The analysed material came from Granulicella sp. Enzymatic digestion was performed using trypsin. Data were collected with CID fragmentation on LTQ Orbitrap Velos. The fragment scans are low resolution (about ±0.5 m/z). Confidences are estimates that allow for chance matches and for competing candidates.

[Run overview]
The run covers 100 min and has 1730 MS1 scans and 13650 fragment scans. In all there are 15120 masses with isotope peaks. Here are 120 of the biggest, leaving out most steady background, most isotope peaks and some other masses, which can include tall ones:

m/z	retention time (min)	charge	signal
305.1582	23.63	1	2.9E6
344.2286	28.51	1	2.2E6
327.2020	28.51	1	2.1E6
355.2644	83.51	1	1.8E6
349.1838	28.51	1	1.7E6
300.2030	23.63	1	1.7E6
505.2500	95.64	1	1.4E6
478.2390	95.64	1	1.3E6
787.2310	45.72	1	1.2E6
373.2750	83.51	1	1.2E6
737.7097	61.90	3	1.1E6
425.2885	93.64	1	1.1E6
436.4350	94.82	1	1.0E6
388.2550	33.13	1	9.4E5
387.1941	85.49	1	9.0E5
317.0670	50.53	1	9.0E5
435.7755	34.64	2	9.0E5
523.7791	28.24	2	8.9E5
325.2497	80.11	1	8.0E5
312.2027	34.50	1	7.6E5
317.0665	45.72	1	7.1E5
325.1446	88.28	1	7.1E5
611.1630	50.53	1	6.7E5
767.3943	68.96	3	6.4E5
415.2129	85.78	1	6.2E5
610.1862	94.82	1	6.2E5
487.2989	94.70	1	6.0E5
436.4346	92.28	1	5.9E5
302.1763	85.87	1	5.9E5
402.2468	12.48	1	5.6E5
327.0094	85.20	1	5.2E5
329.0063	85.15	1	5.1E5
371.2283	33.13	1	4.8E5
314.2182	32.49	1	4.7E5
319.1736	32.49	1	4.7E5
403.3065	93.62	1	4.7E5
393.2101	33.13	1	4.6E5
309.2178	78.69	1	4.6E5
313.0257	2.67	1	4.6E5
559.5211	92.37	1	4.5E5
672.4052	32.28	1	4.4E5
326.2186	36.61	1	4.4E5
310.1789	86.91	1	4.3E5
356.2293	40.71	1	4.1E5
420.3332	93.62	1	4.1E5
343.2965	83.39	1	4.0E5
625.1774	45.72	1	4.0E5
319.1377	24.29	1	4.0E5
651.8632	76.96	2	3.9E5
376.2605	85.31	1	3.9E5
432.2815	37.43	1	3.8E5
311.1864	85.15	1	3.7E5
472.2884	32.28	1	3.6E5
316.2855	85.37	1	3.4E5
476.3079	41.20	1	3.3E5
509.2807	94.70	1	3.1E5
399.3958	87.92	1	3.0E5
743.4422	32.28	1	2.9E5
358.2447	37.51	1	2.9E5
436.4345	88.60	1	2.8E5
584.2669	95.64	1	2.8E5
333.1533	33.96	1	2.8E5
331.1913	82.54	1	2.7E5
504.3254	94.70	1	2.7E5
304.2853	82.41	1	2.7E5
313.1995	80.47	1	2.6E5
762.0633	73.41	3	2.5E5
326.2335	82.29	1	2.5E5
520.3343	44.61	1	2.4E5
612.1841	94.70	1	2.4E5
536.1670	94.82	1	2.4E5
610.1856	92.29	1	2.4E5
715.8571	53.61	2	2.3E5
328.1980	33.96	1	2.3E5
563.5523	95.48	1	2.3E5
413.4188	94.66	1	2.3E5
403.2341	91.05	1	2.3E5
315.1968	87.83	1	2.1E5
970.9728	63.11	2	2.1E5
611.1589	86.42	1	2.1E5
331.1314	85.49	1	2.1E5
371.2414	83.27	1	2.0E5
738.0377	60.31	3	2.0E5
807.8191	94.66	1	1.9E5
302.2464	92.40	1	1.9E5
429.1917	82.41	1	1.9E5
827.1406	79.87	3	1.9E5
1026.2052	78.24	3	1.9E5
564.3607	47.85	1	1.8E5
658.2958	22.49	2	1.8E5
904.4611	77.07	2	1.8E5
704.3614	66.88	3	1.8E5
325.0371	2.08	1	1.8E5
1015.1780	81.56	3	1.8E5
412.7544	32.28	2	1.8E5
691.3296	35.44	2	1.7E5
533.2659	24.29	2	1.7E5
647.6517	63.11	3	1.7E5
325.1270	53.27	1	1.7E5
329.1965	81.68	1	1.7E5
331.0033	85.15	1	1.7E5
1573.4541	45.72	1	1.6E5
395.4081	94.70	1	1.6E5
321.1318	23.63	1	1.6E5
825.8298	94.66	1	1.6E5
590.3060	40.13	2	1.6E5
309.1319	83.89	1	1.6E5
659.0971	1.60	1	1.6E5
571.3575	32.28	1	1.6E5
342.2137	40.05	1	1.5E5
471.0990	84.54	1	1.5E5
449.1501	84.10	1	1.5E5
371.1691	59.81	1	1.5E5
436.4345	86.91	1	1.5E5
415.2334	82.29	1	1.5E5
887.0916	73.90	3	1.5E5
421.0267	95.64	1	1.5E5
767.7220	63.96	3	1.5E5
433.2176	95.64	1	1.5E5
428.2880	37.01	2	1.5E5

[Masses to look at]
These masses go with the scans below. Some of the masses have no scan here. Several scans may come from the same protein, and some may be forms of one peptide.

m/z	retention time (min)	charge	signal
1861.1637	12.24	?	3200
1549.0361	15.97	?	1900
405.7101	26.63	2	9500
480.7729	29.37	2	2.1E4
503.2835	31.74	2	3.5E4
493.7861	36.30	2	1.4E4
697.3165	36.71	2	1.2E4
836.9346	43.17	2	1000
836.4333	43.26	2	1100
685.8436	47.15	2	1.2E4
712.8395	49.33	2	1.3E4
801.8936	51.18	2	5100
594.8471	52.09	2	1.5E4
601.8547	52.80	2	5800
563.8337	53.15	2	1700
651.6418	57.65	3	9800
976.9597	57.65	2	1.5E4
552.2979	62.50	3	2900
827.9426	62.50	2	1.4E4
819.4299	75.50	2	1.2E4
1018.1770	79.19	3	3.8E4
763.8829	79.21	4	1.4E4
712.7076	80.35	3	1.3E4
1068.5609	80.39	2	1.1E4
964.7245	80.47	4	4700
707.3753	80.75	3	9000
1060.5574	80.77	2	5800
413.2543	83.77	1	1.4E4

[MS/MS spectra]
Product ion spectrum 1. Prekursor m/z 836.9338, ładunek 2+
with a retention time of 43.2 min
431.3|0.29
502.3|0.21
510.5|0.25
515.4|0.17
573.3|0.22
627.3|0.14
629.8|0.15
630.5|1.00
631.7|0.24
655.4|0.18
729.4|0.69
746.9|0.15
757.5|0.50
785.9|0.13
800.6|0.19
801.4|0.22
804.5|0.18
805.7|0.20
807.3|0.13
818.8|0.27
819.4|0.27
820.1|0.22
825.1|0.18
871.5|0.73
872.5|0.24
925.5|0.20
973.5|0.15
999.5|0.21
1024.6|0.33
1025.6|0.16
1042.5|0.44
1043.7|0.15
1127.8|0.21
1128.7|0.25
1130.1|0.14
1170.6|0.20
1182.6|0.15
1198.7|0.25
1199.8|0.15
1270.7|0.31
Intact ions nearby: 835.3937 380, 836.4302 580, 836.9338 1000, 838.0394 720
Leading candidate: GTPFAAQQAAVGAANAAR with an M+1 precursor (99%)
Protein: Small ribosomal subunit protein uS11 (rpsK, A0A7W7ZA40, Granulicella aggregans)
Annotation:
431.3: y4+
502.3: y5+
573.3: y6+
630.5: y7+
631.7: y7+ M+1
655.4: b7-H2O+
729.4: y8+
757.5: y16++
800.6: y9+
801.4: b8+
871.5: y10+
925.5: b10-H2O+
999.5: y11+
1024.6: b11-H2O+
1042.5: b11+
1127.8: y12+
1170.6: b13+
1198.7: y13+
1199.8: y13+ M+1

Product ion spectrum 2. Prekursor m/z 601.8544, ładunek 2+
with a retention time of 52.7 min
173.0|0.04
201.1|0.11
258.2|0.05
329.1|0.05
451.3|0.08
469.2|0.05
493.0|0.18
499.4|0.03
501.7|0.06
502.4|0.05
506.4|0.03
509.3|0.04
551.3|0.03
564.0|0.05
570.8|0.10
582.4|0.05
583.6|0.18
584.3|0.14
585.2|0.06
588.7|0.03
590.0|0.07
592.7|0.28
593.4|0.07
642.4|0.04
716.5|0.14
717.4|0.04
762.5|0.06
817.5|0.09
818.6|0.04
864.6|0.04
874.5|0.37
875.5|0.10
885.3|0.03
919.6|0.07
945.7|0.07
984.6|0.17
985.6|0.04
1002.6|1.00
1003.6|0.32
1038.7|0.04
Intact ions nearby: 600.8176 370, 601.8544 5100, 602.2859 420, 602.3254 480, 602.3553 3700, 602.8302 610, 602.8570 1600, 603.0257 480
Leading candidate: TVGAGTISE(+14.02)IIK (80%)
Protein: Elongation factor Tu (tuf, A0A7W7ZAR6, Granulicella aggregans), if the peptide is right
Annotation:
201.1: b2+
258.2: b3+
329.1: b4+
469.2: b6-H2O+
493.0: y10-H2O++
499.4: y4-NH3+
501.7: y10++
551.3: y11++
582.4: b7-H2O+
592.7: prec-H2O++
716.5: y6+
717.4: y6+ M+1
817.5: y7+
818.6: y7+ M+1
874.5: y8+
875.5: y8+ M+1
945.7: y9+
984.6: y10-H2O+
1002.6: y10+
1003.6: y10+ M+1
1038.7: b11-H2O+

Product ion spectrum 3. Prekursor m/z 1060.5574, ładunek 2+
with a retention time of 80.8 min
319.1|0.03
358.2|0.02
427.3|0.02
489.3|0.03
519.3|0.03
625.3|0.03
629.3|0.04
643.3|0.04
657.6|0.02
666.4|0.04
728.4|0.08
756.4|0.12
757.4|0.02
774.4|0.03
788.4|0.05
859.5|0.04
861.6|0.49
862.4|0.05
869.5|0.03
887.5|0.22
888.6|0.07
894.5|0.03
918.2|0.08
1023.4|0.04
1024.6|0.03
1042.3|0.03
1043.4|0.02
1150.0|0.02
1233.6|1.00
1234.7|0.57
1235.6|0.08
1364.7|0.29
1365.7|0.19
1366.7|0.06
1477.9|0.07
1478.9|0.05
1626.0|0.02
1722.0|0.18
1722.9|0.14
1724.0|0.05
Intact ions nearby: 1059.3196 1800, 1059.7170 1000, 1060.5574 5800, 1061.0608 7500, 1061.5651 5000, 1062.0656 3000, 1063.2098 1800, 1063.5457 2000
Leading candidate: AVDLPFLMPIEDIFSISGR (99%)
Protein: Elongation factor Tu (tuf, A0A7W7ZAR6, Granulicella aggregans)
Annotation:
319.1: y3+
519.3: y5+
625.3: b6-H2O+
643.3: b6+
666.4: y6+
728.4: a7+
756.4: b7+
757.4: b7+ M+1
859.5: a8+
861.6: y15++
869.5: b8-H2O+
887.5: b8+
888.6: b8+ M+1
894.5: y8+
918.2: y16++
1023.4: y9+
1233.6: y11+
1234.7: y11+ M+1
1364.7: y12+
1365.7: y12+ M+1
1477.9: y13+
1478.9: y13+ M+1
1722.0: y15+
1722.9: y15+ M+1

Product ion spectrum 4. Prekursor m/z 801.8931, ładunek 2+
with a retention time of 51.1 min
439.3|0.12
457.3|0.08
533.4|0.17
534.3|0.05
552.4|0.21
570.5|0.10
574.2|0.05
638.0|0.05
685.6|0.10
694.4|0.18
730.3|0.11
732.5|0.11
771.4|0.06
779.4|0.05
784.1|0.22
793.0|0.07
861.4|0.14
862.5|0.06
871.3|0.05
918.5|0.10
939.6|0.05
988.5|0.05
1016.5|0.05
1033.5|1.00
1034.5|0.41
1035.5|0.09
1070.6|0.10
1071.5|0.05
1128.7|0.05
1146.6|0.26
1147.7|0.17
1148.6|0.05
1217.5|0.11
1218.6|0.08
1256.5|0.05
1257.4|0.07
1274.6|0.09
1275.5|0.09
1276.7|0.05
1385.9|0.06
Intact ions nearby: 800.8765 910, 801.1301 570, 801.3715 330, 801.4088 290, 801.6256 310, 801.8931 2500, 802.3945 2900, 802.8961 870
Leading candidate: GSALGALN(+0.98)GEAQWEAK (99%)
Protein: Elongation factor Tu (tuf, A0A7W7ZAR6, Granulicella aggregans)
Annotation:
439.3: b6-H2O+
457.3: b6+
533.4: y4+
534.3: y4+ M+1
552.4: b7-H2O+
570.5: b7+
638.0: y12++
694.4: y13++
730.3: y14++
732.5: y6+
793.0: prec-H2O++
861.4: y7+
862.5: y7+ M+1
918.5: y8+
1016.5: y9-NH3+
1033.5: y9+
1034.5: y9+ M+1
1070.6: b12+
1071.5: b12+ M+1
1128.7: y10-H2O+
1146.6: y10+
1147.7: y10+ M+1
1217.5: y11+
1218.6: y11+ M+1
1274.6: y12+
1275.5: y12+ M+1
1385.9: b14+

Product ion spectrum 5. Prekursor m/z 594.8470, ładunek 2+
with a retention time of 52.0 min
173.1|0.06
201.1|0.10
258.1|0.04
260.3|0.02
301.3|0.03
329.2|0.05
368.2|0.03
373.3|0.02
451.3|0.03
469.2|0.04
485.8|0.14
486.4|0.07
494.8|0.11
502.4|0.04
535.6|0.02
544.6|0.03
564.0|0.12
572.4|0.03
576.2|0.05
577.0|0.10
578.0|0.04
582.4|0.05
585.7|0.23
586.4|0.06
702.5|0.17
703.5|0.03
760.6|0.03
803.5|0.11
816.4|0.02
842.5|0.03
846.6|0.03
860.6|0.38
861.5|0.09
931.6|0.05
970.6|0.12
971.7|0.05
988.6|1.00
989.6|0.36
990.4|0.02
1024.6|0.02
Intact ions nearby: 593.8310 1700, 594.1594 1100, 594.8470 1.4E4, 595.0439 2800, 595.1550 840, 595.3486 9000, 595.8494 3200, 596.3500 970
Leading candidate: TVGAGTISEIIK (99%)
Protein: Elongation factor Tu (tuf, A0A7W7ZAR6, Granulicella aggregans)
Annotation:
173.1: a2+
201.1: b2+
258.1: b3+
260.3: y2+
301.3: a4+
329.2: b4+
368.2: b5-H2O+
373.3: y3+
469.2: b6-H2O+
485.8: y10-H2O++
494.8: y10++
502.4: y4+
582.4: b7-H2O+
585.7: prec-H2O++
702.5: y6+
703.5: y6+ M+1
803.5: y7+
816.4: b9+
842.5: y8-H2O+
860.6: y8+
861.5: y8+ M+1
931.6: y9+
970.6: y10-H2O+
971.7: y10-H2O+ M+1
988.6: y10+
989.6: y10+ M+1
1024.6: b11-H2O+

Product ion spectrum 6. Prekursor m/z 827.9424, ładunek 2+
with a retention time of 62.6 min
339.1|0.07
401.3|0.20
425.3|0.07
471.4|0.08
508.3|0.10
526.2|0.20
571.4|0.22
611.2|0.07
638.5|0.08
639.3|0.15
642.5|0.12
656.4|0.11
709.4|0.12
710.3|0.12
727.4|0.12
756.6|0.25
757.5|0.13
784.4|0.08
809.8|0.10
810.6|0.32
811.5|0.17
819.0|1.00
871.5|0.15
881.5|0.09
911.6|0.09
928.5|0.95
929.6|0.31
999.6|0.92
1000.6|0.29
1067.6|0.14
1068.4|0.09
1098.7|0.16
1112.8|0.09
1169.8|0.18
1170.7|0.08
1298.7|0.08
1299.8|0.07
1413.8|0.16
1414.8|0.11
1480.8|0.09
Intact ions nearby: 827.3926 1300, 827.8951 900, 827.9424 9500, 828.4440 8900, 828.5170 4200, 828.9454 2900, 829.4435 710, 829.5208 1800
Leading candidate: QLDEGLAGDNAGLLLR (99%)
Protein: Elongation factor Tu (tuf, A0A7W7ZAR6, Granulicella aggregans)
Annotation:
339.1: b3-H2O+
401.3: y3+
526.2: b5-NH3+
571.4: y5+
638.5: b6-H2O+
639.3: b6-NH3+
642.5: y6+
656.4: b6+
709.4: b7-H2O+
710.3: b7-NH3+
727.4: b7+
756.6: y7+
757.5: y7+ M+1
784.4: b8+
819.0: prec-H2O++
871.5: y8+
881.5: b9-H2O+
928.5: y9+
929.6: y9+ M+1
999.6: y10+
1000.6: y10+ M+1
1112.8: y11+
1169.8: y12+
1170.7: y12+ M+1
1298.7: y13+
1299.8: y13+ M+1
1413.8: y14+
1414.8: y14+ M+1
1480.8: b15+

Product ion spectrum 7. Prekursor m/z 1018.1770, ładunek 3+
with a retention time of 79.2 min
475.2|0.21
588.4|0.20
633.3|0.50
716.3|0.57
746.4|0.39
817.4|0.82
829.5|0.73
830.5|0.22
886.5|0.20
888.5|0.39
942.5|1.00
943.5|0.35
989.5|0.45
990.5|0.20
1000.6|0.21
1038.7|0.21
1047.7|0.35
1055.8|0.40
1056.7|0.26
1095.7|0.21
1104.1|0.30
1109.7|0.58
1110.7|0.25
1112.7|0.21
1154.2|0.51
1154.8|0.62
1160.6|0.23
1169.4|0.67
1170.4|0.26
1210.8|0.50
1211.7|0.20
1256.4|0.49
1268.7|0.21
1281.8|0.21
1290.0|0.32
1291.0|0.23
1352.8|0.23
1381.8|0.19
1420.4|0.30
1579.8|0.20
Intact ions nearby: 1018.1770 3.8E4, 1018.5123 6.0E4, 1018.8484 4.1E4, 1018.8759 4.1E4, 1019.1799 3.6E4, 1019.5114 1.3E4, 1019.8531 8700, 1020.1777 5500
Leading candidate: NVQLSPELEEAAAQVQQEVTAAIEAEER (90%)
Protein: DNA-directed RNA polymerase subunit beta' (rpoC, A0A4Q0T5L3, Granulicella sibirica)
Annotation:
633.3: y5+
746.4: y6+
817.4: y7+
886.5: y16++
888.5: y8+
989.5: y9+
990.5: y9+ M+1
1109.7: b21-H2O++
1154.2: b22++
1210.8: b23++
1256.4: y23++
1352.8: b13+
1420.4: y26++
1579.8: b15+

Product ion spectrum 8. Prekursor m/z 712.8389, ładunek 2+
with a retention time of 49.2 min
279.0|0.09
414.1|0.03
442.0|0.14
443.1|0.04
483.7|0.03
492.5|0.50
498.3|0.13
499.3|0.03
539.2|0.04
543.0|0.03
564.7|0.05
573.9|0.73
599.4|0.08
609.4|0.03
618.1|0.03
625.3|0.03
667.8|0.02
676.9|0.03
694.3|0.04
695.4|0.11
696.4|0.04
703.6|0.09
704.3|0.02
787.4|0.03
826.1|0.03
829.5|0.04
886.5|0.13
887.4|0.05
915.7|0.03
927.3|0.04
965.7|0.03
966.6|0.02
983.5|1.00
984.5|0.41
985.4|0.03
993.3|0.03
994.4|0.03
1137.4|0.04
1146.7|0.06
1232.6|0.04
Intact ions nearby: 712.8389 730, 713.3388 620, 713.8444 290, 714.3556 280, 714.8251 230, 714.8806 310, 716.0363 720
Leading candidate: YDYPGDDTPIIR (99%)
Protein: a variant or close relative of Elongation factor Tu (tuf, A0A7W7ZAR6, Granulicella aggregans)
Annotation:
279.0: b2+
414.1: a3+
442.0: b3+
443.1: b3+ M+1
492.5: y9++
498.3: y4+
499.3: y4+ M+1
539.2: b4+
573.9: y10++
599.4: y5+
703.6: prec-H2O++
826.1: b7+
829.5: y7+
886.5: y8+
887.4: y8+ M+1
927.3: b8+
983.5: y9+
984.5: y9+ M+1
1137.4: b10+
1146.7: y10+
1232.6: b11-H2O+

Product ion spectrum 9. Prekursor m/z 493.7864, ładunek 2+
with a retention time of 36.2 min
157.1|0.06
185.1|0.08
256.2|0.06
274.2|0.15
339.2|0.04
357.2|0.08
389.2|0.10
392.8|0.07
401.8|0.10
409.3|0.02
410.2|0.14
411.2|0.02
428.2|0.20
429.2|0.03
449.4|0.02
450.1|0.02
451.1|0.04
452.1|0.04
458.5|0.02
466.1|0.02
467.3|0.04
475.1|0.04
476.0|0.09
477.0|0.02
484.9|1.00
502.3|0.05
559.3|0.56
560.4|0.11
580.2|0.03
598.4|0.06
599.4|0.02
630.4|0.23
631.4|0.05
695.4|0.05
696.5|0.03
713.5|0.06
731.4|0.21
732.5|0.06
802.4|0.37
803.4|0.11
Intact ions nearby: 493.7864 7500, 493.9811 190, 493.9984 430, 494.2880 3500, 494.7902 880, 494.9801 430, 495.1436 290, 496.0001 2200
Leading candidate: ALATAGIDVR (99%)
Protein: Small ribosomal subunit protein uS11 (rpsK, A0A7W7ZA40, Granulicella aggregans)
Annotation:
185.1: b2+
274.2: y2+
339.2: b4-H2O+
357.2: b4+
389.2: y3+
401.8: y8++
410.2: b5-H2O+
411.2: b5-H2O+ M+1
428.2: b5+
429.2: b5+ M+1
467.3: b6-H2O+
484.9: prec-H2O++
502.3: y4+
559.3: y5+
560.4: y5+ M+1
598.4: b7+
599.4: b7+ M+1
630.4: y6+
631.4: y6+ M+1
695.4: b8-H2O+
696.5: b8-H2O+ M+1
731.4: y7+
732.5: y7+ M+1
802.4: y8+
803.4: y8+ M+1

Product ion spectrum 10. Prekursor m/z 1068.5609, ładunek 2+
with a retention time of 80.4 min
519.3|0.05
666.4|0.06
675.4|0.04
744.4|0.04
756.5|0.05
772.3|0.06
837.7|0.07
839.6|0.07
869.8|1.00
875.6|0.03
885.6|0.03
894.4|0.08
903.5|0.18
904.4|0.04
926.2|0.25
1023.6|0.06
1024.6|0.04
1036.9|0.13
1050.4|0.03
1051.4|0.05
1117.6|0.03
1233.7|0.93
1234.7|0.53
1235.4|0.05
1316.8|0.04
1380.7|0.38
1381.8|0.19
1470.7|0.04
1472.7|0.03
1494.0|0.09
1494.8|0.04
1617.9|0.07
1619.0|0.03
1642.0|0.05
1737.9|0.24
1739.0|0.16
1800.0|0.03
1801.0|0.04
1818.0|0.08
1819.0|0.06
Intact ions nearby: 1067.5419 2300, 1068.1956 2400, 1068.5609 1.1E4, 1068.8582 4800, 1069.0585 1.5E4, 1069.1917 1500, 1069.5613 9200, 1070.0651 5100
Against scan 3, this peptide measures about 16.01 Da heavier. Recurring here: that scan's b7+, y5+, y6+, y8+, y9+ and y11+. Moved by the same mass, divided by the ion's charge: scan 3's b8+ to 903.5, y12+ to 1380.7, y13+ to 1494.0, y15+ to 1737.9, y15++ to 869.8.
Leading candidate: AVDLPFLM(+15.99)PIEDIFSISGR (99%)
Protein: Elongation factor Tu (tuf, A0A7W7ZAR6, Granulicella aggregans)
Annotation:
519.3: y5+
666.4: y6+
756.5: b7+
869.8: y15++
875.6: a8+
885.6: b8-H2O+
894.4: y8+
903.5: b8+
904.4: b8+ M+1
926.2: y16++
1023.6: y9+
1024.6: y9+ M+1
1233.7: y11+
1234.7: y11+ M+1
1380.7: y12+
1381.8: y12+ M+1
1470.7: b13+
1494.0: y13+
1494.8: y13+ M+1
1617.9: b14+
1619.0: b14+ M+1
1737.9: y15+
1739.0: y15+ M+1
1800.0: b16-H2O+
1818.0: b16+
1819.0: b16+ M+1

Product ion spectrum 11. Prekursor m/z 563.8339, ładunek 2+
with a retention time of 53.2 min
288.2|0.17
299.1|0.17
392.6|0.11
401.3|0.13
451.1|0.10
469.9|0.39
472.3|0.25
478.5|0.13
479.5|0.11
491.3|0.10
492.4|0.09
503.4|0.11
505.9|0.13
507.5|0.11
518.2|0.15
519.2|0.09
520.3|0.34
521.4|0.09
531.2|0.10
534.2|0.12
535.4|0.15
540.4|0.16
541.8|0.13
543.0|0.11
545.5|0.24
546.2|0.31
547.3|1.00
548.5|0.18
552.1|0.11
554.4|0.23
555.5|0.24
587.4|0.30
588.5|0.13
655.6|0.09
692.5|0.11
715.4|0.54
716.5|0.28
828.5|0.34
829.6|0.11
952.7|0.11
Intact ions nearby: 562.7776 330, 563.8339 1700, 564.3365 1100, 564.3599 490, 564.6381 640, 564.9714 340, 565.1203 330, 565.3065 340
Leading candidate: LGQLQDALLR (99%)
Protein: Uncharacterized protein (DUF885 family) (HDF16_003172, A0A7W8E3Y2, Granulicella aggregans)
Annotation:
288.2: y2+
299.1: b3+
401.3: y3+
469.9: y8-H2O++
472.3: y4+
507.5: y9++
540.4: b5+
587.4: y5+
588.5: y5+ M+1
715.4: y6+
716.5: y6+ M+1
828.5: y7+
829.6: y7+ M+1
952.7: b9+

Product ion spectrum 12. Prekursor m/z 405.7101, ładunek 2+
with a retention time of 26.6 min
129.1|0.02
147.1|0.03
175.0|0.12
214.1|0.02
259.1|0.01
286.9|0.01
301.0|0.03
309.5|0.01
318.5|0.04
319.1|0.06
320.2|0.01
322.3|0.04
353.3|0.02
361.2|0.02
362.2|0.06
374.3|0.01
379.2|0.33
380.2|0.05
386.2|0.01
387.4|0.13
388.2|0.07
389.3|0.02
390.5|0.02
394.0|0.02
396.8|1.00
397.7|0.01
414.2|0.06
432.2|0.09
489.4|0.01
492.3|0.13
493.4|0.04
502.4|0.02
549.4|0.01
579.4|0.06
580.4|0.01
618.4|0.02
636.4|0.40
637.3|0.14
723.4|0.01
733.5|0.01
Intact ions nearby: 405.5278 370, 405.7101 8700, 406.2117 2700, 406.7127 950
Leading candidate: SSGSLGFR (99%)
Protein: Small ribosomal subunit protein uS11 (rpsK, A0A7W7ZA40, Granulicella aggregans)
Annotation:
147.1: a2+
175.0: b2+ or y1+
301.0: b4-H2O+
319.1: b4+
322.3: y2+
361.2: y3-H2O+
379.2: y3+
380.2: y3+ M+1
396.8: prec-H2O++
414.2: b5-H2O+
432.2: b5+
492.3: y4+
493.4: y4+ M+1
579.4: y5+
580.4: y5+ M+1
636.4: y6+
637.3: y6+ M+1

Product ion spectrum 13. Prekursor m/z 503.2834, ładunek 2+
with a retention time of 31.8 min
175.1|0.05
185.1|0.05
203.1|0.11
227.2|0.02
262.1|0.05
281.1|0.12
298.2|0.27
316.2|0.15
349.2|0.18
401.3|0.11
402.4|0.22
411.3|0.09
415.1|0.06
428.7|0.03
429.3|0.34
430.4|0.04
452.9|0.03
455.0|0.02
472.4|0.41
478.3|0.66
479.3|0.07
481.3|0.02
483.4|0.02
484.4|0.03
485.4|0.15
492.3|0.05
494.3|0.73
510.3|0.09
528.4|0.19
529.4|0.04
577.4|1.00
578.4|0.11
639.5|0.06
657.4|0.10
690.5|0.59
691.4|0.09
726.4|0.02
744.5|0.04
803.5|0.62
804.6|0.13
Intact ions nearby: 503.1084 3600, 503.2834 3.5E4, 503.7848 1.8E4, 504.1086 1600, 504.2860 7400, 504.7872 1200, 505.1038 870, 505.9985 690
Leading candidate: TTLLVESSR (99%)
Protein: Large ribosomal subunit protein uL4 (rplD, A0A7W7ZA18, Granulicella aggregans)
Annotation:
185.1: b2-H2O+
203.1: b2+
262.1: y2+
298.2: b3-H2O+
316.2: b3+
349.2: y3+
401.3: a4+
402.4: y7++
411.3: b4-H2O+
429.3: b4+
430.4: b4+ M+1
452.9: y8++
478.3: y4+
479.3: y4+ M+1
494.3: prec-H2O++
510.3: b5-H2O+
528.4: b5+
529.4: b5+ M+1
577.4: y5+
578.4: y5+ M+1
639.5: b6-H2O+
657.4: b6+
690.5: y6+
691.4: y6+ M+1
726.4: b7-H2O+
744.5: b7+
803.5: y7+
804.6: y7+ M+1

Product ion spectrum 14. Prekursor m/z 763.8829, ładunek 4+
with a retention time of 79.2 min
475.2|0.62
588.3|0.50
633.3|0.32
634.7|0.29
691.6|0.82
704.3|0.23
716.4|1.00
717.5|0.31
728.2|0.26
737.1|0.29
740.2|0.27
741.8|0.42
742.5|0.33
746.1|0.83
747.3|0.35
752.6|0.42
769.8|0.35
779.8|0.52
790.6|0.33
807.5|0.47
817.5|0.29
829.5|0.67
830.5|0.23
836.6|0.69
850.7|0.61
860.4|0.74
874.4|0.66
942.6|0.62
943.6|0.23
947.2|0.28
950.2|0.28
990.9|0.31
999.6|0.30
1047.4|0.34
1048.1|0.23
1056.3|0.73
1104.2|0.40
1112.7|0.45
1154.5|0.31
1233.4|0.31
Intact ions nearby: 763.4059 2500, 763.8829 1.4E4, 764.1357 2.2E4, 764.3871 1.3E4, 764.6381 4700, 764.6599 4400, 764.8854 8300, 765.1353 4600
The same neutral mass as scan 7, in a different charge state and at about the same time. The peaks in common include that scan's b22++, y5+, y6+ and y7+.
Leading candidate: NVQLSPELEEAAAQVQQEVTAAIEAEER (60%)
Protein: DNA-directed RNA polymerase subunit beta' (rpoC, A0A4Q0T5L3, Granulicella sibirica), if the peptide is right
Annotation:
633.3: y5+
746.1: y6+
747.3: y6+ M+1
790.6: b15++
817.5: y7+
1154.5: b22++

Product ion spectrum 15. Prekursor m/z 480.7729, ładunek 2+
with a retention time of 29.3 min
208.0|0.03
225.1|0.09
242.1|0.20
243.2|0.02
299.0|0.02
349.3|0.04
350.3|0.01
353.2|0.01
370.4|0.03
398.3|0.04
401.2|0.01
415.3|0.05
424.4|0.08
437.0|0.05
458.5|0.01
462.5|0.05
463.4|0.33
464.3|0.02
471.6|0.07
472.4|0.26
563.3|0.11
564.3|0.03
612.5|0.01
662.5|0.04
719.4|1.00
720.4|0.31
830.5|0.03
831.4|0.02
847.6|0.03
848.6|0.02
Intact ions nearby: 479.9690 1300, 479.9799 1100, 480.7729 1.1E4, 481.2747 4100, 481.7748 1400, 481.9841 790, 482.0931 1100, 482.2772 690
Leading candidate: LQGVTISDK (99%)
Protein: DNA-directed RNA polymerase subunit beta' (rpoC, A0A4Q0T5L3, Granulicella sibirica)
Annotation:
225.1: b2-NH3+
242.1: b2+
349.3: y3+
350.3: y3+ M+1
370.4: a4+
398.3: b4+
415.3: y8-H2O++
424.4: y8++
462.5: y4+
563.3: y5+
564.3: y5+ M+1
612.5: b6+
662.5: y6+
719.4: y7+
720.4: y7+ M+1
830.5: y8-NH3+
831.4: y8-NH3+ M+1
847.6: y8+
848.6: y8+ M+1

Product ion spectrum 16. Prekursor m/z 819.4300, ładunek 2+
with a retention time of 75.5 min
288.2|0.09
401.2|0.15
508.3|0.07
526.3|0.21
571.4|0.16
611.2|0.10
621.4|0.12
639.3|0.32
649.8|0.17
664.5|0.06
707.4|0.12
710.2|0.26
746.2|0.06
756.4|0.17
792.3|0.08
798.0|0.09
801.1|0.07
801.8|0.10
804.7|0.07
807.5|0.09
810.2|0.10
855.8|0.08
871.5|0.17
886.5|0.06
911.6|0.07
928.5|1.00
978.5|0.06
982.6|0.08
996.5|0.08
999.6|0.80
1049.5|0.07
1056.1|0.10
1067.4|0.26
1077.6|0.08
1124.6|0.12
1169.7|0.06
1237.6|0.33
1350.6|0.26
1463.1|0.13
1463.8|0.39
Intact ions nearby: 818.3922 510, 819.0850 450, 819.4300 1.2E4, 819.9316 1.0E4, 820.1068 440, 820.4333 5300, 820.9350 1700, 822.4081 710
Against scan 6, the neutral mass is about 17.02 Da lighter. Recurring here: that scan's y3+, y5+, y7+, y8+, y9+, y10+ and y12+. Moved by the same mass: that scan's b6+ to 639.3, b7+ to 710.2, b15+ to 1463.8.
Leading candidate: (-17.03)-QLDEGLAGDNAGLLLR (99%)
Protein: Elongation factor Tu (tuf, A0A7W7ZAR6, Granulicella aggregans)
Annotation:
288.2: y2+
401.2: y3+
508.3: b5-H2O+
526.3: b5+
571.4: y5+
611.2: a6+
621.4: b6-H2O+
639.3: b6+
649.8: y13++
707.4: y14++
710.2: b7+
756.4: y7+
871.5: y8+
911.6: y9-NH3+
928.5: y9+
978.5: b10-H2O+
982.6: y10-NH3+
996.5: b10+
999.6: y10+
1049.5: b11-H2O+
1067.4: b11+
1124.6: b12+
1169.7: y12+
1237.6: b13+
1350.6: b14+
1463.8: b15+

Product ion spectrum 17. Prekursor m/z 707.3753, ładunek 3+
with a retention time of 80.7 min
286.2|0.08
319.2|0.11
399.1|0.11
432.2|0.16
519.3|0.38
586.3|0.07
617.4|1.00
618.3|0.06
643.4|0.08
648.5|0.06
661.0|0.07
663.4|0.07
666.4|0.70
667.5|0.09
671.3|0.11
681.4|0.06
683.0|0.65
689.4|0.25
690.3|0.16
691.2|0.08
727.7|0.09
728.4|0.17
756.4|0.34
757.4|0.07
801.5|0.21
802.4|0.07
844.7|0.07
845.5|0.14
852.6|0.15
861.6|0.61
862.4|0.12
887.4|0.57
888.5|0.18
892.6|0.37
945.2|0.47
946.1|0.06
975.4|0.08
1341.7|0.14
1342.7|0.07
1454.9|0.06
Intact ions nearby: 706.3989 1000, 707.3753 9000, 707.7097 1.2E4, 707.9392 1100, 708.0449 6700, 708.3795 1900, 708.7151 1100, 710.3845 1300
The same neutral mass as scan 3, in a different charge state and at about the same time. Shared peaks include scan 3's b6+, b7+, b8+, y3+, y5+, y6+ and y15++.
Leading candidate: AVDLPFLMPIEDIFSISGR (99%)
Protein: Elongation factor Tu (tuf, A0A7W7ZAR6, Granulicella aggregans)
Annotation:
286.2: b3+
319.2: y3+
399.1: b4+
432.2: y4+
519.3: y5+
617.4: y11++
643.4: b6+
648.5: y6-H2O+
666.4: y6+
667.5: y6+ M+1
671.3: b12++
683.0: y12++
727.7: b13++
756.4: b7+
757.4: b7+ M+1
801.5: b14++
852.6: y15-H2O++
861.6: y15++
887.4: b8+
888.5: b8+ M+1
892.6: b16-H2O++
945.2: b17++
975.4: y17++
1341.7: b12+
1342.7: b12+ M+1
1454.9: b13+

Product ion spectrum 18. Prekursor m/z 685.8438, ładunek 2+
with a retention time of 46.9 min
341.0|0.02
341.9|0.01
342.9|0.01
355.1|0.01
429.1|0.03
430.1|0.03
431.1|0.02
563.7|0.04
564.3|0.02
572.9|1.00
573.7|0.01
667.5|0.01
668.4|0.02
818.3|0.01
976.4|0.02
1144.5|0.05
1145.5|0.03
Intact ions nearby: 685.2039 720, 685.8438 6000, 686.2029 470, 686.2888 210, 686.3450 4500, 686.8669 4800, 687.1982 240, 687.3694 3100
Leading candidate: LIPAGTGMEYYR (90%)
Protein: DNA-directed RNA polymerase subunit beta' (rpoC, A0A4Q0T5L3, Granulicella sibirica)
Annotation:
563.7: y10-H2O++
572.9: y10++
1144.5: y10+
1145.5: y10+ M+1

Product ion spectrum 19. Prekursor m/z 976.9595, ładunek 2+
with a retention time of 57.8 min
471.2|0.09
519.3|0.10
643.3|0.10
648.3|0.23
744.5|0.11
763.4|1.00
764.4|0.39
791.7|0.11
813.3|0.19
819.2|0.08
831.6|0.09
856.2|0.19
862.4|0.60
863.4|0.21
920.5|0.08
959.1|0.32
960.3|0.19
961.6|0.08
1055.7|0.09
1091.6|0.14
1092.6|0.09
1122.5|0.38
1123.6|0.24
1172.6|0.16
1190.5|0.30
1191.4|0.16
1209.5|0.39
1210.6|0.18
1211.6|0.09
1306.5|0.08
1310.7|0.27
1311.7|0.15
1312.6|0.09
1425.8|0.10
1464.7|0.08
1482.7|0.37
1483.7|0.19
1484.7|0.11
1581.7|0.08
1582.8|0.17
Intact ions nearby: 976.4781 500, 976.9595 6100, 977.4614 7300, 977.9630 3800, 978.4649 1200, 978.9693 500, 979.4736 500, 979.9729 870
Leading candidate: VEEVGDTTFLVDQ(+0.98)QTDR (75%); VEEVGDTTFLVDQQ(+0.98)TDR (15%)
These differ only in where the modification sits.
Protein: DNA-directed RNA polymerase subunit beta' (rpoC, A0A4Q0T5L3, Granulicella sibirica)
Annotation for the first candidate:
519.3: y4+
648.3: y5+
763.4: y6+
764.4: y6+ M+1
813.3: b8-H2O+
862.4: y7+
863.4: y7+ M+1
961.6: b9-NH3+
1091.6: b10+
1092.6: b10+ M+1
1122.5: y9+
1123.6: y9+ M+1
1172.6: b11-H2O+
1190.5: b11+
1191.4: b11+ M+1
1306.5: y11-H2O+

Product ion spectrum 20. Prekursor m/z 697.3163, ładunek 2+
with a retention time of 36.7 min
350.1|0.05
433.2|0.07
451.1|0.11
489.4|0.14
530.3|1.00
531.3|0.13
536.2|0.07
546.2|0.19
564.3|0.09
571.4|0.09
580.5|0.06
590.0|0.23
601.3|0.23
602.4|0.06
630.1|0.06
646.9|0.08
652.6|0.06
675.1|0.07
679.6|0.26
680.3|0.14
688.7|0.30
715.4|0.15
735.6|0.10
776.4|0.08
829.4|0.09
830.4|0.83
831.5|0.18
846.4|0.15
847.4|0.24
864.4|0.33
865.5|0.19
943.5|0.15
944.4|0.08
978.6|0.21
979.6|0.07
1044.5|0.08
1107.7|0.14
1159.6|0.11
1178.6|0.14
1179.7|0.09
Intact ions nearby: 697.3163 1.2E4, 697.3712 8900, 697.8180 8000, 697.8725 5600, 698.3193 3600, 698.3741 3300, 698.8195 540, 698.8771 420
Leading candidate: SFDTIDNAPEER (99%)
Protein: Elongation factor Tu (tuf, A0A7W7ZAR6, Granulicella aggregans)
Annotation:
350.1: b3+
451.1: b4+
530.3: y4+
531.3: y4+ M+1
536.2: a5+
546.2: b5-H2O+
564.3: b5+
571.4: y10-H2O++
580.5: y10++
601.3: y5+
602.4: y5+ M+1
715.4: y6+
776.4: b7-NH3+
830.4: y7+
831.5: y7+ M+1
846.4: b8-H2O+
847.4: b8-NH3+
864.4: b8+
865.5: b8+ M+1
943.5: y8+ or b9-H2O+
1044.5: y9+
1159.6: y10+

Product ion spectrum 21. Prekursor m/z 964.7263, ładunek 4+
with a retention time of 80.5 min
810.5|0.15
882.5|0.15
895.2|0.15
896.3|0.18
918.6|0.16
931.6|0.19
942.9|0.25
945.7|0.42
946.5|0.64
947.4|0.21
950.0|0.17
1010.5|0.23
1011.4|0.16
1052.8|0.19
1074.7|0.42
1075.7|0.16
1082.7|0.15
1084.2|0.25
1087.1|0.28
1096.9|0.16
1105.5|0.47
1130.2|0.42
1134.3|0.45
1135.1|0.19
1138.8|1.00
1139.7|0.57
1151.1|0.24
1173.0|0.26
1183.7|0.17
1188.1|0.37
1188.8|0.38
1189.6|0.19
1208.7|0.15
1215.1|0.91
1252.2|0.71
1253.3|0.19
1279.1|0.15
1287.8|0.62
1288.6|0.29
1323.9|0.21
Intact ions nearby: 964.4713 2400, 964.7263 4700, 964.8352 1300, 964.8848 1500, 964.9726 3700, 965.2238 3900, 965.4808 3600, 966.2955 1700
Leading candidate: NVQLSPELEEAAAQVQQEVTAAIEAEERELEQM(+15.99)R with an M+1 precursor (80%); N(+0.98)VQLSPELEEAAAQVQQEVTAAIEAEERELEQM(+15.99)R (5%)
The 1 Da shift has two readings: isotope or deamidation.
Protein: DNA-directed RNA polymerase subunit beta' (rpoC, A0A4Q0T5L3, Granulicella sibirica)
Annotation for the first candidate:
810.5: y13++
918.6: b17++
1010.5: b9+ or y17++
1074.7: y18++
1105.5: y29+++
1134.3: y30+++
1138.8: y19++
1188.1: y20++
1252.2: y21++
1287.8: y22++

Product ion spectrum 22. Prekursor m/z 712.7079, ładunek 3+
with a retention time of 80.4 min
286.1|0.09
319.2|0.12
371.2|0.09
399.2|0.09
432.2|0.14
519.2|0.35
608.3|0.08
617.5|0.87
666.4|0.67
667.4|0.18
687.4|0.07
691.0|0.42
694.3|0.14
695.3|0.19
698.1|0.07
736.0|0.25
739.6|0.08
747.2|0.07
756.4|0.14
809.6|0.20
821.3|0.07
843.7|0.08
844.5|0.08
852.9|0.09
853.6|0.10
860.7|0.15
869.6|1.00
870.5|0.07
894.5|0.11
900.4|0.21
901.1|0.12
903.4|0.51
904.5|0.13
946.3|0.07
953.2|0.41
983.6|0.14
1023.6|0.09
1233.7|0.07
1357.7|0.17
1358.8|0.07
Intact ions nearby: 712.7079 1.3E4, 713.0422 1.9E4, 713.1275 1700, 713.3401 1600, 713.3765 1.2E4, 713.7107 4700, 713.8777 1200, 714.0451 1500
The same neutral mass as scan 10, at another charge and at about the same time. Shared peaks include that scan's b7+, b8+, y5+, y6+, y8+, y9+, y11+ and y15++.
Leading candidate: AVDLPFLM(+15.99)PIEDIFSISGR (99%)
Protein: Elongation factor Tu (tuf, A0A7W7ZAR6, Granulicella aggregans)
Annotation:
286.1: b3+
319.2: y3+
371.2: a4+
399.2: b4+
432.2: y4+
519.2: y5+
608.3: y11-H2O++
617.5: y11++
666.4: y6+
667.4: y6+ M+1
691.0: y12++
736.0: b13++
747.2: y13++
756.4: b7+
809.6: b14++
821.3: y14++
852.9: b15++
869.6: y15++
894.5: y8+
900.4: b16-H2O++
903.4: b8+
904.5: b8+ M+1
953.2: b17++
983.6: y17++
1023.6: y9+
1233.7: y11+
1357.7: b12+
1358.8: b12+ M+1

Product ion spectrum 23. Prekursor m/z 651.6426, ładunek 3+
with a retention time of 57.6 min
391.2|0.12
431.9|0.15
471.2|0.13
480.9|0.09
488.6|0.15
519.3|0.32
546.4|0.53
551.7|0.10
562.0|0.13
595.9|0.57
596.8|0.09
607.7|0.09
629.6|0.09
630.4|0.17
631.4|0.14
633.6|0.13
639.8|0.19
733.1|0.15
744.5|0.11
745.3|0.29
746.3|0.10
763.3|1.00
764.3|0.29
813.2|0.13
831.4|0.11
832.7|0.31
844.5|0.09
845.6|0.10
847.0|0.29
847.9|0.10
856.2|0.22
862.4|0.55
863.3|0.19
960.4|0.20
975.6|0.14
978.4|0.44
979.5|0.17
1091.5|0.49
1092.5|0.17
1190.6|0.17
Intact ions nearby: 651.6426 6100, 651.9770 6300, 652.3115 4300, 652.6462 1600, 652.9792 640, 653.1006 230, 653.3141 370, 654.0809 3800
Leading candidate: VEEVGDTTFLVDQ(+0.98)QTDR (85%); VEEVGDTTFLVDQQ(+0.98)TDR (10%)
These differ only in where the modification sits.
Protein: DNA-directed RNA polymerase subunit beta' (rpoC, A0A4Q0T5L3, Granulicella sibirica)
Annotation for the first candidate:
391.2: y3+
431.9: y7++
480.9: b9-H2O++
488.6: y8++
519.3: y4+
546.4: b10++
562.0: y9++
595.9: b11++
745.3: y6-H2O+
763.3: y6+
764.3: y6+ M+1
831.4: b8+
832.7: b15++
844.5: y7-H2O+
862.4: y7+
863.3: y7+ M+1
975.6: y8+
978.4: b9+
979.5: b9+ M+1
1091.5: b10+
1092.5: b10+ M+1
1190.6: b11+

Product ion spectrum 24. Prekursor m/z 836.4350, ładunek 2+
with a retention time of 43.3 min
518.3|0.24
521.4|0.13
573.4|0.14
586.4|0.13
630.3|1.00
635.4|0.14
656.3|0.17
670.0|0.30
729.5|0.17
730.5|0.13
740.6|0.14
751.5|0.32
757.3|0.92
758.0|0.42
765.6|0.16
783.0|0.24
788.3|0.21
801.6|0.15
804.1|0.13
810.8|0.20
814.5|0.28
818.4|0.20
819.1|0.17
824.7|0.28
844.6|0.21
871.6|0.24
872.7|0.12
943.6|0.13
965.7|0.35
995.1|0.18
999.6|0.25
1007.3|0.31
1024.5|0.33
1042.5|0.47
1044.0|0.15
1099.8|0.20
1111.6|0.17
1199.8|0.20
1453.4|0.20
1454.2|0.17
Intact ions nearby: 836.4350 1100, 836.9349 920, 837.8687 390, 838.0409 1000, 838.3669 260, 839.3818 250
Leading candidate: GTPFAAQQAAVGAANAAR (90%)
Protein: Small ribosomal subunit protein uS11 (rpsK, A0A7W7ZA40, Granulicella aggregans)
Annotation:
573.4: y6+
630.3: y7+
635.4: y14++
656.3: b7-NH3+
729.5: y8+
757.3: y16++
801.6: b8+
871.6: y10+
872.7: y10+ M+1
943.6: b10+
999.6: y11+
1024.5: b11-H2O+
1042.5: b11+
1099.8: b12+

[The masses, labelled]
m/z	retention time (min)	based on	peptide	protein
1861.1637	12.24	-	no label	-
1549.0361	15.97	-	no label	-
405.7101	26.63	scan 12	SSGSLGFR	rpsK
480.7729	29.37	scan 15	LQGVTISDK	rpoC
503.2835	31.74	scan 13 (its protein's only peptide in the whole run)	TTLLVESSR	rplD (rests on one peptide)
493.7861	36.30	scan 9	ALATAGIDVR	rpsK
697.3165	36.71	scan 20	SFDTIDNAPEER	tuf
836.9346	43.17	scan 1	GTPFAAQQAAVGAANAAR with an M+1 precursor	rpsK
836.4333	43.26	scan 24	GTPFAAQQAAVGAANAAR	rpsK
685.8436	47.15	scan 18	LIPAGTGMEYYR	rpoC
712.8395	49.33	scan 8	YDYPGDDTPIIR	a variant or close relative of tuf
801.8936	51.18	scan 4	GSALGALN(+0.98)GEAQWEAK	tuf
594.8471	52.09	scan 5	TVGAGTISEIIK	tuf
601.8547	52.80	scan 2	TVGAGTISE(+14.02)IIK (uncertain)	tuf, if the peptide is right
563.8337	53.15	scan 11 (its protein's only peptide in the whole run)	LGQLQDALLR	Uncharacterized protein (DUF885 family) (A0A7W8E3Y2) (rests on one peptide)
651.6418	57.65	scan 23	VEEVGDTTFLVDQ(+0.98)QTDR (site uncertain)	rpoC
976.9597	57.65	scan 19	VEEVGDTTFLVDQ(+0.98)QTDR (site uncertain)	rpoC
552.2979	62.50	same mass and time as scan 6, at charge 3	QLDEGLAGDNAGLLLR	tuf
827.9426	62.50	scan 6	QLDEGLAGDNAGLLLR	tuf
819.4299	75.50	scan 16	(-17.03)-QLDEGLAGDNAGLLLR	tuf
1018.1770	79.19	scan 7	NVQLSPELEEAAAQVQQEVTAAIEAEER	rpoC
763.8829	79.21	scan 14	NVQLSPELEEAAAQVQQEVTAAIEAEER (uncertain)	rpoC, if the peptide is right
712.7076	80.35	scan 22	AVDLPFLM(+15.99)PIEDIFSISGR	tuf
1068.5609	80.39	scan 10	AVDLPFLM(+15.99)PIEDIFSISGR	tuf
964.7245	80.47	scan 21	NVQLSPELEEAAAQVQQEVTAAIEAEERELEQM(+15.99)R with an M+1 precursor (uncertain)	rpoC
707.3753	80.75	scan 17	AVDLPFLMPIEDIFSISGR	tuf
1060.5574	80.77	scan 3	AVDLPFLMPIEDIFSISGR	tuf
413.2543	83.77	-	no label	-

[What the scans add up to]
- Scans 1, 9, 12 and 24: 3 peptides of Small ribosomal subunit protein uS11 (rpsK, A0A7W7ZA40, Granulicella aggregans). These scans cover residues 58-65, 70-87 and 111-120 of its 141 residues.
- Scans 3, 4, 5, 6, 8, 10, 16, 17, 20 and 22: 6 peptides of Elongation factor Tu (tuf, A0A7W7ZAR6, Granulicella aggregans) or of its close relatives. Scan 2 may belong here too.
- Scans 7, 15, 18, 19, 21 and 23: 5 peptides of DNA-directed RNA polymerase subunit beta' (rpoC, A0A4Q0T5L3, Granulicella sibirica). These scans cover residues 1227-1235, 1250-1266 and 1340-1385 of its 1396 residues. Scan 14 may belong here too.